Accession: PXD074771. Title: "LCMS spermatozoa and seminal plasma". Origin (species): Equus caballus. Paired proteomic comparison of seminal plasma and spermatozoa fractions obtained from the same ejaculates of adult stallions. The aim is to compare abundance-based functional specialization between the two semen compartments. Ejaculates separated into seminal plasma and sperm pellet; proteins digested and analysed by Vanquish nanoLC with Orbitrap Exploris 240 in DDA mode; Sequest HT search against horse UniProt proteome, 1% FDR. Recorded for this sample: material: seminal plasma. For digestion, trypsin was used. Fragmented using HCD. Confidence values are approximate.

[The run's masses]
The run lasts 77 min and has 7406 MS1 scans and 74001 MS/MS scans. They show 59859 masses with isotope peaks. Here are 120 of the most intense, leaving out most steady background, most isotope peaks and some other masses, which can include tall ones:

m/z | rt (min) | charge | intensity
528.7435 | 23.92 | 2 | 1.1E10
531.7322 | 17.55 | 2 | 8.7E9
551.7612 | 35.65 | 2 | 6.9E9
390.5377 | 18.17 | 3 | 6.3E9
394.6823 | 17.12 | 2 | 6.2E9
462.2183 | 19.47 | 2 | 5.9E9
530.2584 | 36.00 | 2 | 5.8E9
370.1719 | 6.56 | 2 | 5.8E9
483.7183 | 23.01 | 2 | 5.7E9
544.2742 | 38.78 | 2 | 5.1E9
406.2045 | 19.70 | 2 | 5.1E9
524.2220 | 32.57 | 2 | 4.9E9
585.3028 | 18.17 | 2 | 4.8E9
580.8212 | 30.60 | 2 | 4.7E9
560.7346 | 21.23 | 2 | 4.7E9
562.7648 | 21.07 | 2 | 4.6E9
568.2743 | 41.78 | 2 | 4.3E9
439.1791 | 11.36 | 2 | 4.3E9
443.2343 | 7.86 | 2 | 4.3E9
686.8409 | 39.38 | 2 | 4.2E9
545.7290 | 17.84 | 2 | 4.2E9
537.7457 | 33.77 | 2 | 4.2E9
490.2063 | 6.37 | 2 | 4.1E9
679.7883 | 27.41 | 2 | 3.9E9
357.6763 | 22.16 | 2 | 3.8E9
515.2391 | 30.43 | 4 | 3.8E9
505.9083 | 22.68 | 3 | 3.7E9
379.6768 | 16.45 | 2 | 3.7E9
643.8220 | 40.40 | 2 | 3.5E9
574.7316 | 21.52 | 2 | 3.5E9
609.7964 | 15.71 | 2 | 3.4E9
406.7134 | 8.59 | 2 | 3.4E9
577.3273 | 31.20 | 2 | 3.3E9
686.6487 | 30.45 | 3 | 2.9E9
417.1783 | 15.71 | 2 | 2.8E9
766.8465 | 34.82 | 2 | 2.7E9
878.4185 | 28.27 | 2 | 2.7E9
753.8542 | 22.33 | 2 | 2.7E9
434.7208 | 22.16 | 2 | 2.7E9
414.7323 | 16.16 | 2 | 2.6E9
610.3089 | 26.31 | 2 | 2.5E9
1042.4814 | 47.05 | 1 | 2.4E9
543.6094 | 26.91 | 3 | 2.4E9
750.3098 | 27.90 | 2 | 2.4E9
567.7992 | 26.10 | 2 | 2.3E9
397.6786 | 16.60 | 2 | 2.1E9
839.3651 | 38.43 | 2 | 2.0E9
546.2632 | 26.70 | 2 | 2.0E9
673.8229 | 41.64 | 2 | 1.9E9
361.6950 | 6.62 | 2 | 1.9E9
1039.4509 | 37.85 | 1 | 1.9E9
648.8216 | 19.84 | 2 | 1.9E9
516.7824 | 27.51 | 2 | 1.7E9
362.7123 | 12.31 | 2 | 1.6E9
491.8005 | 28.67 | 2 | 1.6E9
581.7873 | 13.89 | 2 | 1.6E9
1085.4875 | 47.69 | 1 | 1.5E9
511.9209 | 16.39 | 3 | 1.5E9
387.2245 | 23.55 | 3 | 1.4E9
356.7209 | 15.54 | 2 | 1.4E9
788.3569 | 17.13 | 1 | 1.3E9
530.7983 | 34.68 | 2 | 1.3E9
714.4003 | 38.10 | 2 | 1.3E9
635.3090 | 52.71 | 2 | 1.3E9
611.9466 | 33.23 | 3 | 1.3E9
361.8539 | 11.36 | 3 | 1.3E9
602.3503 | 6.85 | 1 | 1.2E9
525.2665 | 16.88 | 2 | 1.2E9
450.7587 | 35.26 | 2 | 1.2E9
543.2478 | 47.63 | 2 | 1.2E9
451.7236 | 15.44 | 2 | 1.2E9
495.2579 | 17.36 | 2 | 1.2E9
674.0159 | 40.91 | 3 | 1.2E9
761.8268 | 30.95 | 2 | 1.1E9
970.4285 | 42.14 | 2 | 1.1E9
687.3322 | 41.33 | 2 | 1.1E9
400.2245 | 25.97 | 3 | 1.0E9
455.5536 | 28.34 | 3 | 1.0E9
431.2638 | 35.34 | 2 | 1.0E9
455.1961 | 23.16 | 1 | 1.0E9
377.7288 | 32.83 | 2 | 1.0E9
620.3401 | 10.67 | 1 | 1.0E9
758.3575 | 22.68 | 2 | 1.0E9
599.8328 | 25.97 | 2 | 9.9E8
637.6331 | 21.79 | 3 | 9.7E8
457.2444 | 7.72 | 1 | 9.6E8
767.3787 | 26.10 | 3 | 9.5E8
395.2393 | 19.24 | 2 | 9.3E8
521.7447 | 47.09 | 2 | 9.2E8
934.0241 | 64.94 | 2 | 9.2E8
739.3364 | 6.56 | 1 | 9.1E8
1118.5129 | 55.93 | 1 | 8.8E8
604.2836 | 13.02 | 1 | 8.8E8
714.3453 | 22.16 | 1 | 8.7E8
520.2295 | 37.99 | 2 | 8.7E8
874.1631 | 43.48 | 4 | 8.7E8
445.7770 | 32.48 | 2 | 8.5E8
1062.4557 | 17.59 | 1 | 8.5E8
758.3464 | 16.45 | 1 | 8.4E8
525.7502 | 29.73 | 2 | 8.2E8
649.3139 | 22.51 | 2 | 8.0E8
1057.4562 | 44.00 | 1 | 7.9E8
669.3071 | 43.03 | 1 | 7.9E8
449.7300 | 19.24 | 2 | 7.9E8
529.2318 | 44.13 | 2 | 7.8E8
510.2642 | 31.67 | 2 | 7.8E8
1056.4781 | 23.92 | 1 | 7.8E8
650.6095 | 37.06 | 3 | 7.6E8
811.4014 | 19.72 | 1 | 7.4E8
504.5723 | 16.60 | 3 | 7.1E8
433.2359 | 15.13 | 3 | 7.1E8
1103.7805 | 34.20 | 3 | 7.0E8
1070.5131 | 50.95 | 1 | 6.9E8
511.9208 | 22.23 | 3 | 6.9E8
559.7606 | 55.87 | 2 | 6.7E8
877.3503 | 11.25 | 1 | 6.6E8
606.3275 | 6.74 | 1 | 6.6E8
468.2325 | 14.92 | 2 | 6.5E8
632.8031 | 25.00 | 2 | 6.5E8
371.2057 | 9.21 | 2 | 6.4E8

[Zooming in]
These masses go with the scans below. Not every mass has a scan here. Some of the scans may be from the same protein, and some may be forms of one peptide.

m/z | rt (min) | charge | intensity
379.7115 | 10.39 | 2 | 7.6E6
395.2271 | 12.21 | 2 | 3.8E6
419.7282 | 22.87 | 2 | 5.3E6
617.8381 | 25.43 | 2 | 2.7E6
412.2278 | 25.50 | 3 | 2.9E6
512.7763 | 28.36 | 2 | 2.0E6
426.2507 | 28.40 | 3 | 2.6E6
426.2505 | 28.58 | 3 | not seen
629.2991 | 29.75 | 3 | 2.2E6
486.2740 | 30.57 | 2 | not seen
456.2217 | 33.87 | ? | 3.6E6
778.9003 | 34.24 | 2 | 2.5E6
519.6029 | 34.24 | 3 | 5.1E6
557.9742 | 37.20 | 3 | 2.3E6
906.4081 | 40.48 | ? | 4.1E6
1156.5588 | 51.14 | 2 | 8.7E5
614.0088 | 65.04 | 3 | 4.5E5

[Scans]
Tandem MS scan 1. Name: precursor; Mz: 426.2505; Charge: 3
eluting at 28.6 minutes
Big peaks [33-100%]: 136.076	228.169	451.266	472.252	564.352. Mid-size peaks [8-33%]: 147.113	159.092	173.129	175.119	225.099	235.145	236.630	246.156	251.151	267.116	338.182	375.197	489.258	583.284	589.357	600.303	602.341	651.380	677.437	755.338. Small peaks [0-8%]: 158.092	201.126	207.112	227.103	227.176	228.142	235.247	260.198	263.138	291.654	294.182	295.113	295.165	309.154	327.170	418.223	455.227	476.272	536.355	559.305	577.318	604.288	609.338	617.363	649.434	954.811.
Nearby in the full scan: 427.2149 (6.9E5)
Ion assignments: 175.12 -> y1 +R, 246.16 -> y2 +A, 375.20 -> y3 +E, 472.25 -> y4 +P, 236.63 -> y4++, 600.30 -> y5 +Q, 225.10 -> b2 +SH, 338.18 -> b3 +L, 451.27 -> b4 +L, 564.35 -> b5 +L, 677.44 -> b6 +L, 158.09 -> y1-NH3, 455.23 -> y4-NH3, 583.28 -> y5-NH3, 291.65 -> y5-H2O++, 536.36 -> a5, 227.10 -> int PE, 227.18 -> int LL, 251.15 -> int HL
Rank 1: SHLLLLQPEAR [0.99]
From: Semaphorin-4B (SEMA4B, F6UP61)

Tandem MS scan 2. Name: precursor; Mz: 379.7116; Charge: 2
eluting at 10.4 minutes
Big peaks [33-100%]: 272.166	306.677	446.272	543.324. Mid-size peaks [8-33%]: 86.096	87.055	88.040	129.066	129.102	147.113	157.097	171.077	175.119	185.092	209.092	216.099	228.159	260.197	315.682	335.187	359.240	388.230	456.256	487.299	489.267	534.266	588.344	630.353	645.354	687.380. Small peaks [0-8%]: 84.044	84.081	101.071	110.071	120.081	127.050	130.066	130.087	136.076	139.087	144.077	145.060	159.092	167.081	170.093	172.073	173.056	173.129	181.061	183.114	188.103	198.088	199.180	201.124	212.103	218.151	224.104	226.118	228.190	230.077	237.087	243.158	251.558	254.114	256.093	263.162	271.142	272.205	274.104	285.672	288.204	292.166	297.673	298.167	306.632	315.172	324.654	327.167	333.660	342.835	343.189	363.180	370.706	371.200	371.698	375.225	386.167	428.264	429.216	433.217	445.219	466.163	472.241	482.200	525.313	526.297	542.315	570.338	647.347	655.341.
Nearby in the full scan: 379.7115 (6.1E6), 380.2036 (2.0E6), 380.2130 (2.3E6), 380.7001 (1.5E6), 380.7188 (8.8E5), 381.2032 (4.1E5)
Ion assignments: 175.12 -> y1 +R, 288.20 -> y2 +L, 359.24 -> y3 +A, 446.27 -> y4 +S, 543.32 -> y5 +P, 272.17 -> y5++, 630.35 -> y6 +S, 315.68 -> y6++, 687.38 -> y7 +G, 129.07 -> b2 +AG, 216.10 -> b3 +S, 428.26 -> y4-H2O, 525.31 -> y5-H2O, 526.30 -> y5-NH3, 263.16 -> y5-H2O++, 306.68 -> y6-H2O++, 335.19 -> y7-H2O++, 198.09 -> b3-H2O, 101.07 -> a2, 188.10 -> a3, 370.71 -> precursor-H2O++, 371.20 -> precursor-NH3++, 127.05 -> int GS-H2O, 145.06 -> int GS, 157.10 -> int SP-CO, 167.08 -> int SP-H2O, 185.09 -> int SP, 86.10 -> immonium L/I
Rank 1: AGSPSALR [0.99]
From: Retinoic acid receptor responder 1 (RARRES1, A0A3Q2HRJ9)

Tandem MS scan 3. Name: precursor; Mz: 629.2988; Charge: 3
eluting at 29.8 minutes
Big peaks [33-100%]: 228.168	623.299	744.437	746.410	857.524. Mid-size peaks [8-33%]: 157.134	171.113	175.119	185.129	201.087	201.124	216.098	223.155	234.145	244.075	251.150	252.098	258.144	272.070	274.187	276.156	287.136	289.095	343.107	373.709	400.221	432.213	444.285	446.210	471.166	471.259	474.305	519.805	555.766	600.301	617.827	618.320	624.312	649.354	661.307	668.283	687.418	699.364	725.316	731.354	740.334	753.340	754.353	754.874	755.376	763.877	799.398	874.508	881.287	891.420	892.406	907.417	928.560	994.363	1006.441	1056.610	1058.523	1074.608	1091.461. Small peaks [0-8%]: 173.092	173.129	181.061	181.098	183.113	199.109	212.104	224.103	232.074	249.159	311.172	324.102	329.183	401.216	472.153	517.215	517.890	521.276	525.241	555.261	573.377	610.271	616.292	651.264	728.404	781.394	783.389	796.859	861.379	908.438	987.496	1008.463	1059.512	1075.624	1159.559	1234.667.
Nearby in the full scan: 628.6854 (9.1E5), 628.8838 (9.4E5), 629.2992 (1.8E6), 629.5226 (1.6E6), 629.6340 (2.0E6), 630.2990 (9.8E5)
Ion assignments: 276.16 -> y2 +EK, 649.35 -> y5 +PYL, 746.41 -> y6 +P, 373.71 -> y6++, 874.51 -> y7 +K, 1074.61 -> y9 +SI, 1234.67 -> y10 +C(cam), 617.83 -> y10++, 699.36 -> y11++ +Y, 763.88 -> y12++ +E, 799.40 -> y13++ +A, 289.10 -> b2 +QC(cam), 258.14 -> y2-H2O, 728.40 -> y6-H2O, 1056.61 -> y9-H2O, 754.87 -> y12-H2O++, 755.38 -> y12-NH3++, 272.07 -> b2-NH3, 343.11 -> b3-NH3, 471.17 -> b4-H2O, 472.15 -> b4-NH3, 881.29 -> b7-H2O, 994.36 -> b8-H2O, 610.27 -> b10-H2O++, 740.33 -> b12-H2O++, 796.86 -> b13-H2O++, 861.38 -> b14-H2O++, 623.30 -> precursor-H2O+++, 471.26 -> int PPYL, 600.30 -> int PPYLE
Rank 1: QC(cam)AEYC(cam)SIKPPYLEK [0.99]
From: UPAR/Ly6 domain-containing protein (A0A9L0SQQ3)
Probably co-isolated: ALSDHHIYLEGTLLKPNMVTPGHAC(cam)THK [z=5] - 185.13 -> b2, 616.29 -> y5, 661.31 -> b6, 907.42 -> y8, 1008.46 -> y9

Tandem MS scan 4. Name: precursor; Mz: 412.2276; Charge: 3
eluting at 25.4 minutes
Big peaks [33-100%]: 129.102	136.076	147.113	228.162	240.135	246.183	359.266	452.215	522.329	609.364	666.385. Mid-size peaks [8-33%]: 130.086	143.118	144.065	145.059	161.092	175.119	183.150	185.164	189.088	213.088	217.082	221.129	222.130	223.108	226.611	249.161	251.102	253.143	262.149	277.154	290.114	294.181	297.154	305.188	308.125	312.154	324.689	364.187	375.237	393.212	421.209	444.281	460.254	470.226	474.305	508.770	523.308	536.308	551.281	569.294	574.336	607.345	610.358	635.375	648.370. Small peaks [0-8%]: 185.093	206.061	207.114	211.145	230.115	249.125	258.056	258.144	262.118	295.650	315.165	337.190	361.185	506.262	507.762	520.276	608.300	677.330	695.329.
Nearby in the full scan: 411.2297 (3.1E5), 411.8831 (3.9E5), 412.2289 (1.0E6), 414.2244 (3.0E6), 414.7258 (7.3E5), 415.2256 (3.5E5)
Ion assignments: 147.11 -> y1 +K, 246.18 -> y2 +V, 359.27 -> y3 +L, 522.33 -> y4 +Y, 609.36 -> y5 +S, 305.19 -> y5++, 666.39 -> y6 +G, 258.14 -> b2 +EK, 470.23 -> b4 +PD, 569.29 -> b5 +V, 129.10 -> y1-H2O, 130.09 -> y1-NH3, 648.37 -> y6-H2O, 324.69 -> y6-H2O++, 240.14 -> b2-H2O, 337.19 -> b3-H2O, 452.22 -> b4-H2O, 226.61 -> b4-H2O++, 551.28 -> b5-H2O, 608.30 -> b6-H2O, 695.33 -> b7-H2O, 185.09 -> int PD-CO, 213.09 -> int PD, 223.11 -> int SY-CO, 249.16 -> int YL-CO, 251.10 -> int SY, 277.15 -> int YL, 290.11 -> int GSY-H2O, 308.13 -> int GSY, 312.15 -> int PDV, 364.19 -> int SYL, 421.21 -> int GSYL, 136.08 -> immonium Y
Rank 1: EKPDVGSYLVK [0.99]
From: Lysosome-associated membrane glycoprotein 2 (LAMP2, A0A3Q2GWY0)

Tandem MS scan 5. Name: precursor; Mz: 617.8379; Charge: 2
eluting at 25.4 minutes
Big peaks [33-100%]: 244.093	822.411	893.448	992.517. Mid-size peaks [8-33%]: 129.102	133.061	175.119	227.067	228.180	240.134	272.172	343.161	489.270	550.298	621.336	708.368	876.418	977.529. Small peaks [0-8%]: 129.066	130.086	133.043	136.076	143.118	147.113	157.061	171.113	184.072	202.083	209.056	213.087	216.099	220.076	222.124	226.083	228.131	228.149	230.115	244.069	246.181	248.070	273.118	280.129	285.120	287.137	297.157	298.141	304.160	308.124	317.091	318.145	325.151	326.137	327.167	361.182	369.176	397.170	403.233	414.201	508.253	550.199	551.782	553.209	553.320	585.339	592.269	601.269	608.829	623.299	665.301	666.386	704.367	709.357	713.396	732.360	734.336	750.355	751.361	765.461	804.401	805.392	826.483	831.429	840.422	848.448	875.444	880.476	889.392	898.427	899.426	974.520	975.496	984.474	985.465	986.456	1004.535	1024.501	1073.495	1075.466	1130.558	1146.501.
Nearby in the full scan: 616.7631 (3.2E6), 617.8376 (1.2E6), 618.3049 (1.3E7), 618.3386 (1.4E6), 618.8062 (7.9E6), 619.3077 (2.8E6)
The same neutral mass as scan 4, at another charge and at about the same time. Recurring here: that scan's y1, y2 and y6.
Ion assignments: 147.11 -> y1 +K, 246.18 -> y2 +V, 666.39 -> y6, 765.46 -> y7 +V, 880.48 -> y8 +D, 977.53 -> y9 +P, 489.27 -> y9++, 553.32 -> y10++ +K, 876.42 -> b8, 129.10 -> y1-H2O, 130.09 -> y1-NH3, 240.13 -> b2-H2O, 608.83 -> precursor-H2O++, 136.08 -> immonium Y
Rank 1: EKPDVGSYLVK [0.90]
From: Lysosome-associated membrane glycoprotein 2 (LAMP2, A0A3Q2GWY0)
Probably co-isolated: DQVANSAFVER [z=2] - 175.12 -> y1, 244.09 -> b2, 304.16 -> y2, 343.16 -> b3, 403.23 -> y3, 414.20 -> b4, 550.30 -> y4, 621.34 -> y5, 708.37 -> y6, 822.41 -> y7, 893.45 -> y8, 992.52 -> y9

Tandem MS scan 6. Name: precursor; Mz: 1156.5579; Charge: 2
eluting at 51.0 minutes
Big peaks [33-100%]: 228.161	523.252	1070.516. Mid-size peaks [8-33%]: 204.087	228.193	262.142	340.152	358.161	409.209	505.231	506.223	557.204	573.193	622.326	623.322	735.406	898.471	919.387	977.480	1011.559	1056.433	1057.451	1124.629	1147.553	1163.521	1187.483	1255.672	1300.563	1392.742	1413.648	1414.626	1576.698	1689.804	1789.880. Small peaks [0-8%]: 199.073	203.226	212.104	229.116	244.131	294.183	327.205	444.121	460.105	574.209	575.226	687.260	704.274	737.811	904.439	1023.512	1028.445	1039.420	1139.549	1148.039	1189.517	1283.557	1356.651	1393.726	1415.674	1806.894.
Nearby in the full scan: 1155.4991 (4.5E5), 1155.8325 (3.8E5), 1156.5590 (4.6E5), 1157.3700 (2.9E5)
Ion assignments: -
Rank 1: none found

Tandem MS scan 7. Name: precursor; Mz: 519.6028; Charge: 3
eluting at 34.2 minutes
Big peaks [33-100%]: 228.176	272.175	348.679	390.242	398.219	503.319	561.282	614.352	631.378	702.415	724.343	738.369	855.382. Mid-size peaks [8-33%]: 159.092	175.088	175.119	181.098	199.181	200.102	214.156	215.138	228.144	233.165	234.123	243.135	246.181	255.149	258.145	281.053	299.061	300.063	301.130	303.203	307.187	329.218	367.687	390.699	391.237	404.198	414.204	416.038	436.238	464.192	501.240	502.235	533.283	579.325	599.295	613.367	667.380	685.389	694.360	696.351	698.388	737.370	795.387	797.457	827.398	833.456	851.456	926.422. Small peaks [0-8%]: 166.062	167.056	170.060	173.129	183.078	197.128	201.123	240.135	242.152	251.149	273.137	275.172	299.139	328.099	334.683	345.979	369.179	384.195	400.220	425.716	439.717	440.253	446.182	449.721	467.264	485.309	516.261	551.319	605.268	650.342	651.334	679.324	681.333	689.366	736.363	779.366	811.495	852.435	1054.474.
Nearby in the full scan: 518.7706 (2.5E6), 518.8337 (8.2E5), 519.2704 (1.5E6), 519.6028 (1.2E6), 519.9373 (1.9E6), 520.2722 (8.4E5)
Ion assignments: 246.18 -> y2 +VK, 303.20 -> y3 +G, 503.32 -> y5 +LS, 631.38 -> y6 +Q, 702.42 -> y7 +A, 833.46 -> y8 +M, 398.22 -> b3 +FLH, 561.28 -> b4 +Y, 724.34 -> b5 +Y, 855.38 -> b6 +M, 926.42 -> b7 +A, 1054.47 -> b8 +Q, 485.31 -> y5-H2O, 613.37 -> y6-H2O, 614.35 -> y6-NH3, 307.19 -> y6-H2O++, 685.39 -> y7-NH3, 233.17 -> a2, 533.28 -> a4, 696.35 -> a5, 173.13 -> int LS-CO, 200.10 -> int AQ, 201.12 -> int LS, 214.16 -> int QL-CO, 240.14 -> int LSG-H2O, 242.15 -> int QL, 251.15 -> int LH, 258.15 -> int LSG, 273.14 -> int HY-CO, 301.13 -> int HY, 400.22 -> int AQLS, 464.19 -> int HYY
Rank 1: FLHYYMAQLSGVK [0.99]
From: Retinoic acid receptor responder 1 (RARRES1, A0A3Q2HRJ9)

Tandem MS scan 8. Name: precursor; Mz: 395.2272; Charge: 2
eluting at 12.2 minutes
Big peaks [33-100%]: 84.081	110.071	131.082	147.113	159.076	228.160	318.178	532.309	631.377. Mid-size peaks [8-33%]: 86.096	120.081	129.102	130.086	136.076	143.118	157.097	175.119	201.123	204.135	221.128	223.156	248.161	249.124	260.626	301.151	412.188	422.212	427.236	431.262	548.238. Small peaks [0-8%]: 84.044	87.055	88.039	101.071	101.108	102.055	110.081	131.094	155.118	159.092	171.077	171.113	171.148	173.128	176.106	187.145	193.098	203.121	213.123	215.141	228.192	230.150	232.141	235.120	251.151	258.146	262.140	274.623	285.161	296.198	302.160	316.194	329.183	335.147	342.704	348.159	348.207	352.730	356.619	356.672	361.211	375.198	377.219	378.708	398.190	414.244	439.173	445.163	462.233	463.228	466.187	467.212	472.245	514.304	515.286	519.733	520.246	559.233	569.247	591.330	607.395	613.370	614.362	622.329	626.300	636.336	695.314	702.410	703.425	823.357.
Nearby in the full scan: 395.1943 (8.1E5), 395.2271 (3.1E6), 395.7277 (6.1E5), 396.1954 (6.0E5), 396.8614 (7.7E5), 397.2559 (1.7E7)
Ion assignments: 147.11 -> y1 +K, 318.18 -> y3 +GN, 431.26 -> y4 +L, 532.31 -> y5 +T, 702.41 -> y7 +IG, 201.12 -> b2 +SI, 258.15 -> b3 +G, 129.10 -> y1-H2O, 130.09 -> y1-NH3, 301.15 -> y3-NH3, 514.30 -> y5-H2O, 515.29 -> y5-NH3, 342.70 -> y7-H2O++, 173.13 -> a2, 230.15 -> a3, 329.18 -> int GTLG, 84.08 -> immonium K-NH3, 86.10 -> immonium L/I, 87.06 -> immonium N, 101.11 -> immonium K
Rank 1: SIGTLGNK [0.98]
From: Coiled-coil domain containing 196 (CCDC196, F6TYV5)

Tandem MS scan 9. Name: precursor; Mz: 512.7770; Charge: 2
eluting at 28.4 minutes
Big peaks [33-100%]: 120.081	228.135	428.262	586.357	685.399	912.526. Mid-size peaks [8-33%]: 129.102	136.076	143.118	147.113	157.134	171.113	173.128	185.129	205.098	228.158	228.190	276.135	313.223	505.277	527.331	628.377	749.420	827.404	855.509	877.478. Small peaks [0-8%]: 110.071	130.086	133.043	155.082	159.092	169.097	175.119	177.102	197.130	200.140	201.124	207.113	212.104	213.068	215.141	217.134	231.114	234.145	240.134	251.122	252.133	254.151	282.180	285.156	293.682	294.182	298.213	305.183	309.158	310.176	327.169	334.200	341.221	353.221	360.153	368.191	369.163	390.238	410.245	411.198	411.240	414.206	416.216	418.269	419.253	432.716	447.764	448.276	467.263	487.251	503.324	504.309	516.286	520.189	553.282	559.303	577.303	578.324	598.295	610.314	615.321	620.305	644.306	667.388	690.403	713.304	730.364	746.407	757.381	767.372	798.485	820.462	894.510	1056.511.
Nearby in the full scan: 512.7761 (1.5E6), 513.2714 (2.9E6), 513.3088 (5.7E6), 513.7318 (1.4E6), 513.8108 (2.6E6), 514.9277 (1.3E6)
Ion assignments: 147.11 -> y1 +K, 234.15 -> y2 +S, 305.18 -> y3 +A, 418.27 -> y4 +L, 586.36 -> y6 +PA, 293.68 -> y6++, 749.42 -> y7 +Y, 820.46 -> y8 +A, 877.48 -> y9 +G, 205.10 -> b2 +FG, 276.14 -> b3 +A, 129.10 -> y1-H2O, 130.09 -> y1-NH3, 177.10 -> a2, 282.18 -> int PAL, 353.22 -> int PALA, 120.08 -> immonium F, 136.08 -> immonium Y
Rank 1: FGAYPALASK [0.99]
From: long-chain-fatty-acid--CoA ligase (ACSBG2, A0A3Q2H0M2)

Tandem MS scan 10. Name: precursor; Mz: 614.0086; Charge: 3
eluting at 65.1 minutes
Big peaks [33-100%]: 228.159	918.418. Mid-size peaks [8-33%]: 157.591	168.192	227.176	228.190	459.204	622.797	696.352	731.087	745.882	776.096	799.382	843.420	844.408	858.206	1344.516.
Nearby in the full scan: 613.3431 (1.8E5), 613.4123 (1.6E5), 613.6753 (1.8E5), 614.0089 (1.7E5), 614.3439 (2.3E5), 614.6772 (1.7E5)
Ion assignments: -
Rank 1: none found

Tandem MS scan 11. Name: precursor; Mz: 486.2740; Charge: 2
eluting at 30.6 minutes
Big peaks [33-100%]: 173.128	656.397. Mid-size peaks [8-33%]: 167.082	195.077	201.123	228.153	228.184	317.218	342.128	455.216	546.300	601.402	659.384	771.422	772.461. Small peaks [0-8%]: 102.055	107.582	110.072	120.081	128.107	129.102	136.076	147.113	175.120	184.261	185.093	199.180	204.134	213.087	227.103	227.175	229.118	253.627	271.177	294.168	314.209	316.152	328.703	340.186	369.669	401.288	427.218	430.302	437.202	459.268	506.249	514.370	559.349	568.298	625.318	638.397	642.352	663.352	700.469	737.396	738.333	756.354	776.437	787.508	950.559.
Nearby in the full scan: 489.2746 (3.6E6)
Ion assignments: 147.11 -> y1 +K, 204.13 -> y2 +G, 317.22 -> y3 +L, 430.30 -> y4 +I, 559.35 -> y5 +E, 656.40 -> y6 +P, 328.70 -> y6++, 771.42 -> y7 +D, 201.12 -> b2 +SI, 316.15 -> b3 +D, 129.10 -> y1-H2O, 173.13 -> a2, 185.09 -> int DP-CO, 199.18 -> int IL-CO, 213.09 -> int DP, 227.10 -> int PE, 227.18 -> int IL, 229.12 -> int ID, 340.19 -> int PEI, 342.13 -> int DPE, 455.22 -> int IDPE, 102.06 -> immonium E
Rank 1: SIDPEILGK [0.99]
From: N-acetylglucosamine-6-sulfatase (GNS, A0A3Q2I189)
Probably co-isolated: RHPDYSVSLLLR [z=3] - 175.12 -> y1, 294.17 -> b2, 401.29 -> y3, 506.25 -> b4, 514.37 -> y4, 601.40 -> y5, 700.47 -> y6, 787.51 -> y7

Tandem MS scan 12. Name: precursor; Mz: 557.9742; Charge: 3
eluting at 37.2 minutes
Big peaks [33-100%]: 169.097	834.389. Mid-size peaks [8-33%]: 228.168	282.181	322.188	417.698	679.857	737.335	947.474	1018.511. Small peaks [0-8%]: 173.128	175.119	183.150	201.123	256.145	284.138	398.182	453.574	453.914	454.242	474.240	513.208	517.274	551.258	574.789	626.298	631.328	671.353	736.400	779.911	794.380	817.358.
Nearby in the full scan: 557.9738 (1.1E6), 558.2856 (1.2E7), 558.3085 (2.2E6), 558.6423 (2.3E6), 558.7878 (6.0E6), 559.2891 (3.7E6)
Ion assignments: 175.12 -> y1 +R, 517.27 -> y8++, 574.79 -> y9++ +D, 631.33 -> y10++ +L, 679.86 -> y11++ +P, 453.57 -> y11+++, 736.40 -> y12++ +L, 779.91 -> y13++ +S, 201.12 -> b2 +IS, 173.13 -> a2
Rank 1: ISLPLDSEERPFLR [0.90]
From: Semaphorin-4B (SEMA4B, F6UP61)

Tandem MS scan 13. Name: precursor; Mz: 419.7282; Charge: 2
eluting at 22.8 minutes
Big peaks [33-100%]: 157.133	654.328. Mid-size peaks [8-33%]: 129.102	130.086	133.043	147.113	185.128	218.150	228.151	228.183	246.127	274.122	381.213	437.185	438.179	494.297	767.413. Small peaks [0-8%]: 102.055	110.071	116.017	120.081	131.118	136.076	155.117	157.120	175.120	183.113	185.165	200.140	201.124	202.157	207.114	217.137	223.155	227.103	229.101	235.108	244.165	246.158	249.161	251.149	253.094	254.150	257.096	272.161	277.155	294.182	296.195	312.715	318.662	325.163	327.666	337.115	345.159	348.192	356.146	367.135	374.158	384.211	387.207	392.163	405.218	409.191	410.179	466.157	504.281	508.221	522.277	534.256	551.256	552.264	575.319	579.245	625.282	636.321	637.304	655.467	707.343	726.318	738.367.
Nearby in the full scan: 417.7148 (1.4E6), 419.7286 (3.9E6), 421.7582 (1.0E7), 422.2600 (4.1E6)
Ion assignments: 147.11 -> y1 +K, 218.15 -> y2 +A, 381.21 -> y3 +Y, 494.30 -> y4 +L, 654.33 -> y5 +C(cam), 327.67 -> y5++, 767.41 -> y6 +L, 384.21 -> y6++, 185.13 -> b2 +AL, 345.16 -> b3 +C(cam), 129.10 -> y1-H2O, 130.09 -> y1-NH3, 200.14 -> y2-H2O, 201.12 -> y2-NH3, 637.30 -> y5-NH3, 157.13 -> a2, 207.11 -> int YA-CO, 235.11 -> int YA, 246.13 -> int LC(cam)-CO, 249.16 -> int LY-CO, 274.12 -> int LC(cam), 277.16 -> int LY, 348.19 -> int LYA, 387.21 -> int LC(cam)L, 437.19 -> int C(cam)LY, 508.22 -> int C(cam)LYA, 133.04 -> immonium C(cam), 136.08 -> immonium Y
Rank 1: ALC(cam)LYAK [0.99]
From: Lysosome-associated membrane glycoprotein 2 (LAMP2, A0A3Q2GWY0)

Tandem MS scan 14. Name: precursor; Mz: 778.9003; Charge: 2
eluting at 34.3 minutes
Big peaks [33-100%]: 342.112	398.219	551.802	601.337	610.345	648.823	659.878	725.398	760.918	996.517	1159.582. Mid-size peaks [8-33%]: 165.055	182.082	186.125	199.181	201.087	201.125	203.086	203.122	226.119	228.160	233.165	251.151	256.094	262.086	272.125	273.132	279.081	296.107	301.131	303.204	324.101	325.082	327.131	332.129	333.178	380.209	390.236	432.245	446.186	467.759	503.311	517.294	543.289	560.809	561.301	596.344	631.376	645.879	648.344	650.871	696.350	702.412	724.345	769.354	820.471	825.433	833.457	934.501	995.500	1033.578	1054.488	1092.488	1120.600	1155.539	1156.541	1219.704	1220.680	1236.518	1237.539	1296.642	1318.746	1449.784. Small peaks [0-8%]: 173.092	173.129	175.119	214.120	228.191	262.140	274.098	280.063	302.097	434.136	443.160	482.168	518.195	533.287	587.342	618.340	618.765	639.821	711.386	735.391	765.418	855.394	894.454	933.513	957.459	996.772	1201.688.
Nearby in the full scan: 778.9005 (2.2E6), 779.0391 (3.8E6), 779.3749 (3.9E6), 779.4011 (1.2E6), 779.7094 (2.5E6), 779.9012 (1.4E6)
The same neutral mass as scan 7, in a different charge state and at about the same time. Recurring here: scan 7's b3, b5, b6, b8, y3, y6, y7 and y8.
Ion assignments: 303.20 -> y3 +GVK, 390.24 -> y4 +S, 631.38 -> y6 +QL, 702.41 -> y7 +A, 833.46 -> y8 +M, 996.52 -> y9 +Y, 1159.58 -> y10 +Y, 1296.64 -> y11 +H, 648.82 -> y11++, 398.22 -> b3 +FLH, 724.35 -> b5 +YY, 855.39 -> b6 +M, 1054.49 -> b8 +AQ, 639.82 -> y11-H2O++, 380.21 -> b3-H2O, 233.17 -> a2, 696.35 -> a5
Rank 1: FLHYYMAQLSGVK [0.99]
From: Retinoic acid receptor responder 1 (RARRES1, A0A3Q2HRJ9)
Probably co-isolated: LSGKPTHVNVSVVMAEADGTC(cam)Y [z=3] - 182.08 -> y1, 201.13 -> b2, 342.11 -> y2, 443.16 -> y3, 820.47 -> b8, 1033.58 -> b10, 1318.75 -> b13, 1449.78 -> b14

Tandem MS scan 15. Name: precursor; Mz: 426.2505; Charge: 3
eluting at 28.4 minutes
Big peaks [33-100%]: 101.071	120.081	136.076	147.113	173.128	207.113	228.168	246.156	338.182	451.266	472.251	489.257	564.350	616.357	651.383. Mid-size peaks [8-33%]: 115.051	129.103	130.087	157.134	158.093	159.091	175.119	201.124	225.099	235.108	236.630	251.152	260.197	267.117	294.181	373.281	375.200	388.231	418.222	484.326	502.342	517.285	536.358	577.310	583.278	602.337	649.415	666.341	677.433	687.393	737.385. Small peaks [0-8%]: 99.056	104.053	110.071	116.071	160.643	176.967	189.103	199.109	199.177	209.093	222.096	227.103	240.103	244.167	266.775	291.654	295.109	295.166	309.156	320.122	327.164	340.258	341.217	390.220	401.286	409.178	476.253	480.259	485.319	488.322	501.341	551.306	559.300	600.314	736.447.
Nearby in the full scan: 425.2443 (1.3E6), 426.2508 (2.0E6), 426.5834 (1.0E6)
The same precursor as scan 1 and at about the same time. Shared peaks include that scan's b5, b6, y1, y2, y3, y4, y4++ and y5.
Ion assignments: 175.12 -> y1 +R, 246.16 -> y2 +A, 375.20 -> y3 +E, 472.25 -> y4 +P, 236.63 -> y4++, 600.31 -> y5 +Q, 225.10 -> b2 +SH, 338.18 -> b3 +L, 451.27 -> b4 +L, 564.35 -> b5 +L, 677.43 -> b6 +L, 158.09 -> y1-NH3, 583.28 -> y5-NH3, 291.65 -> y5-H2O++, 536.36 -> a5, 340.26 -> int LLL, 101.07 -> immonium Q, 110.07 -> immonium H
Rank 1: SHLLLLQPEAR [0.99]
From: Semaphorin-4B (SEMA4B, F6UP61)

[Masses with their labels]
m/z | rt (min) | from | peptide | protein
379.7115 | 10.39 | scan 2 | AGSPSALR | RARRES1
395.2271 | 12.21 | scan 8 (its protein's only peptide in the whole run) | SIGTLGNK | CCDC196 (rests on one peptide)
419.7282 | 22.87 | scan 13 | ALC(cam)LYAK | LAMP2
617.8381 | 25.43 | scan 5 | EKPDVGSYLVK | LAMP2
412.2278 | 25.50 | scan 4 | EKPDVGSYLVK | LAMP2
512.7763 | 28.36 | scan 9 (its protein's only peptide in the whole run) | FGAYPALASK | ACSBG2 (rests on one peptide)
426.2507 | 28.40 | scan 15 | SHLLLLQPEAR | SEMA4B
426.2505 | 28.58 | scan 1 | SHLLLLQPEAR | SEMA4B
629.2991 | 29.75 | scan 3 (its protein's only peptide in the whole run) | QC(cam)AEYC(cam)SIKPPYLEK | UPAR/Ly6 domain-containing protein (A0A9L0SQQ3) (rests on one peptide)
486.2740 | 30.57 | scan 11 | SIDPEILGK | GNS
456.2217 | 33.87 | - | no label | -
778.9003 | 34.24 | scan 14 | FLHYYMAQLSGVK | RARRES1
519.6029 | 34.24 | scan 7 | FLHYYMAQLSGVK | RARRES1
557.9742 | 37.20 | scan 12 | ISLPLDSEERPFLR | SEMA4B
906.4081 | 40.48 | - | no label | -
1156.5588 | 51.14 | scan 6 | no label | -
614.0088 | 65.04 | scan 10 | no label | -

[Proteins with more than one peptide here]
- Scans 1, 12 and 15: 2 peptides of Semaphorin-4B (SEMA4B, F6UP61). These scans cover residues 37-50 and 424-434 of its 826 residues.
- Scans 2, 7 and 14: 2 peptides of Retinoic acid receptor responder 1 (RARRES1, A0A3Q2HRJ9). These scans cover residues 70-77 and 202-214 of its 286 residues.
- Scans 4, 5 and 13: 2 peptides of Lysosome-associated membrane glycoprotein 2 (LAMP2, A0A3Q2GWY0). These scans cover residues 39-45 and 223-233 of its 446 residues.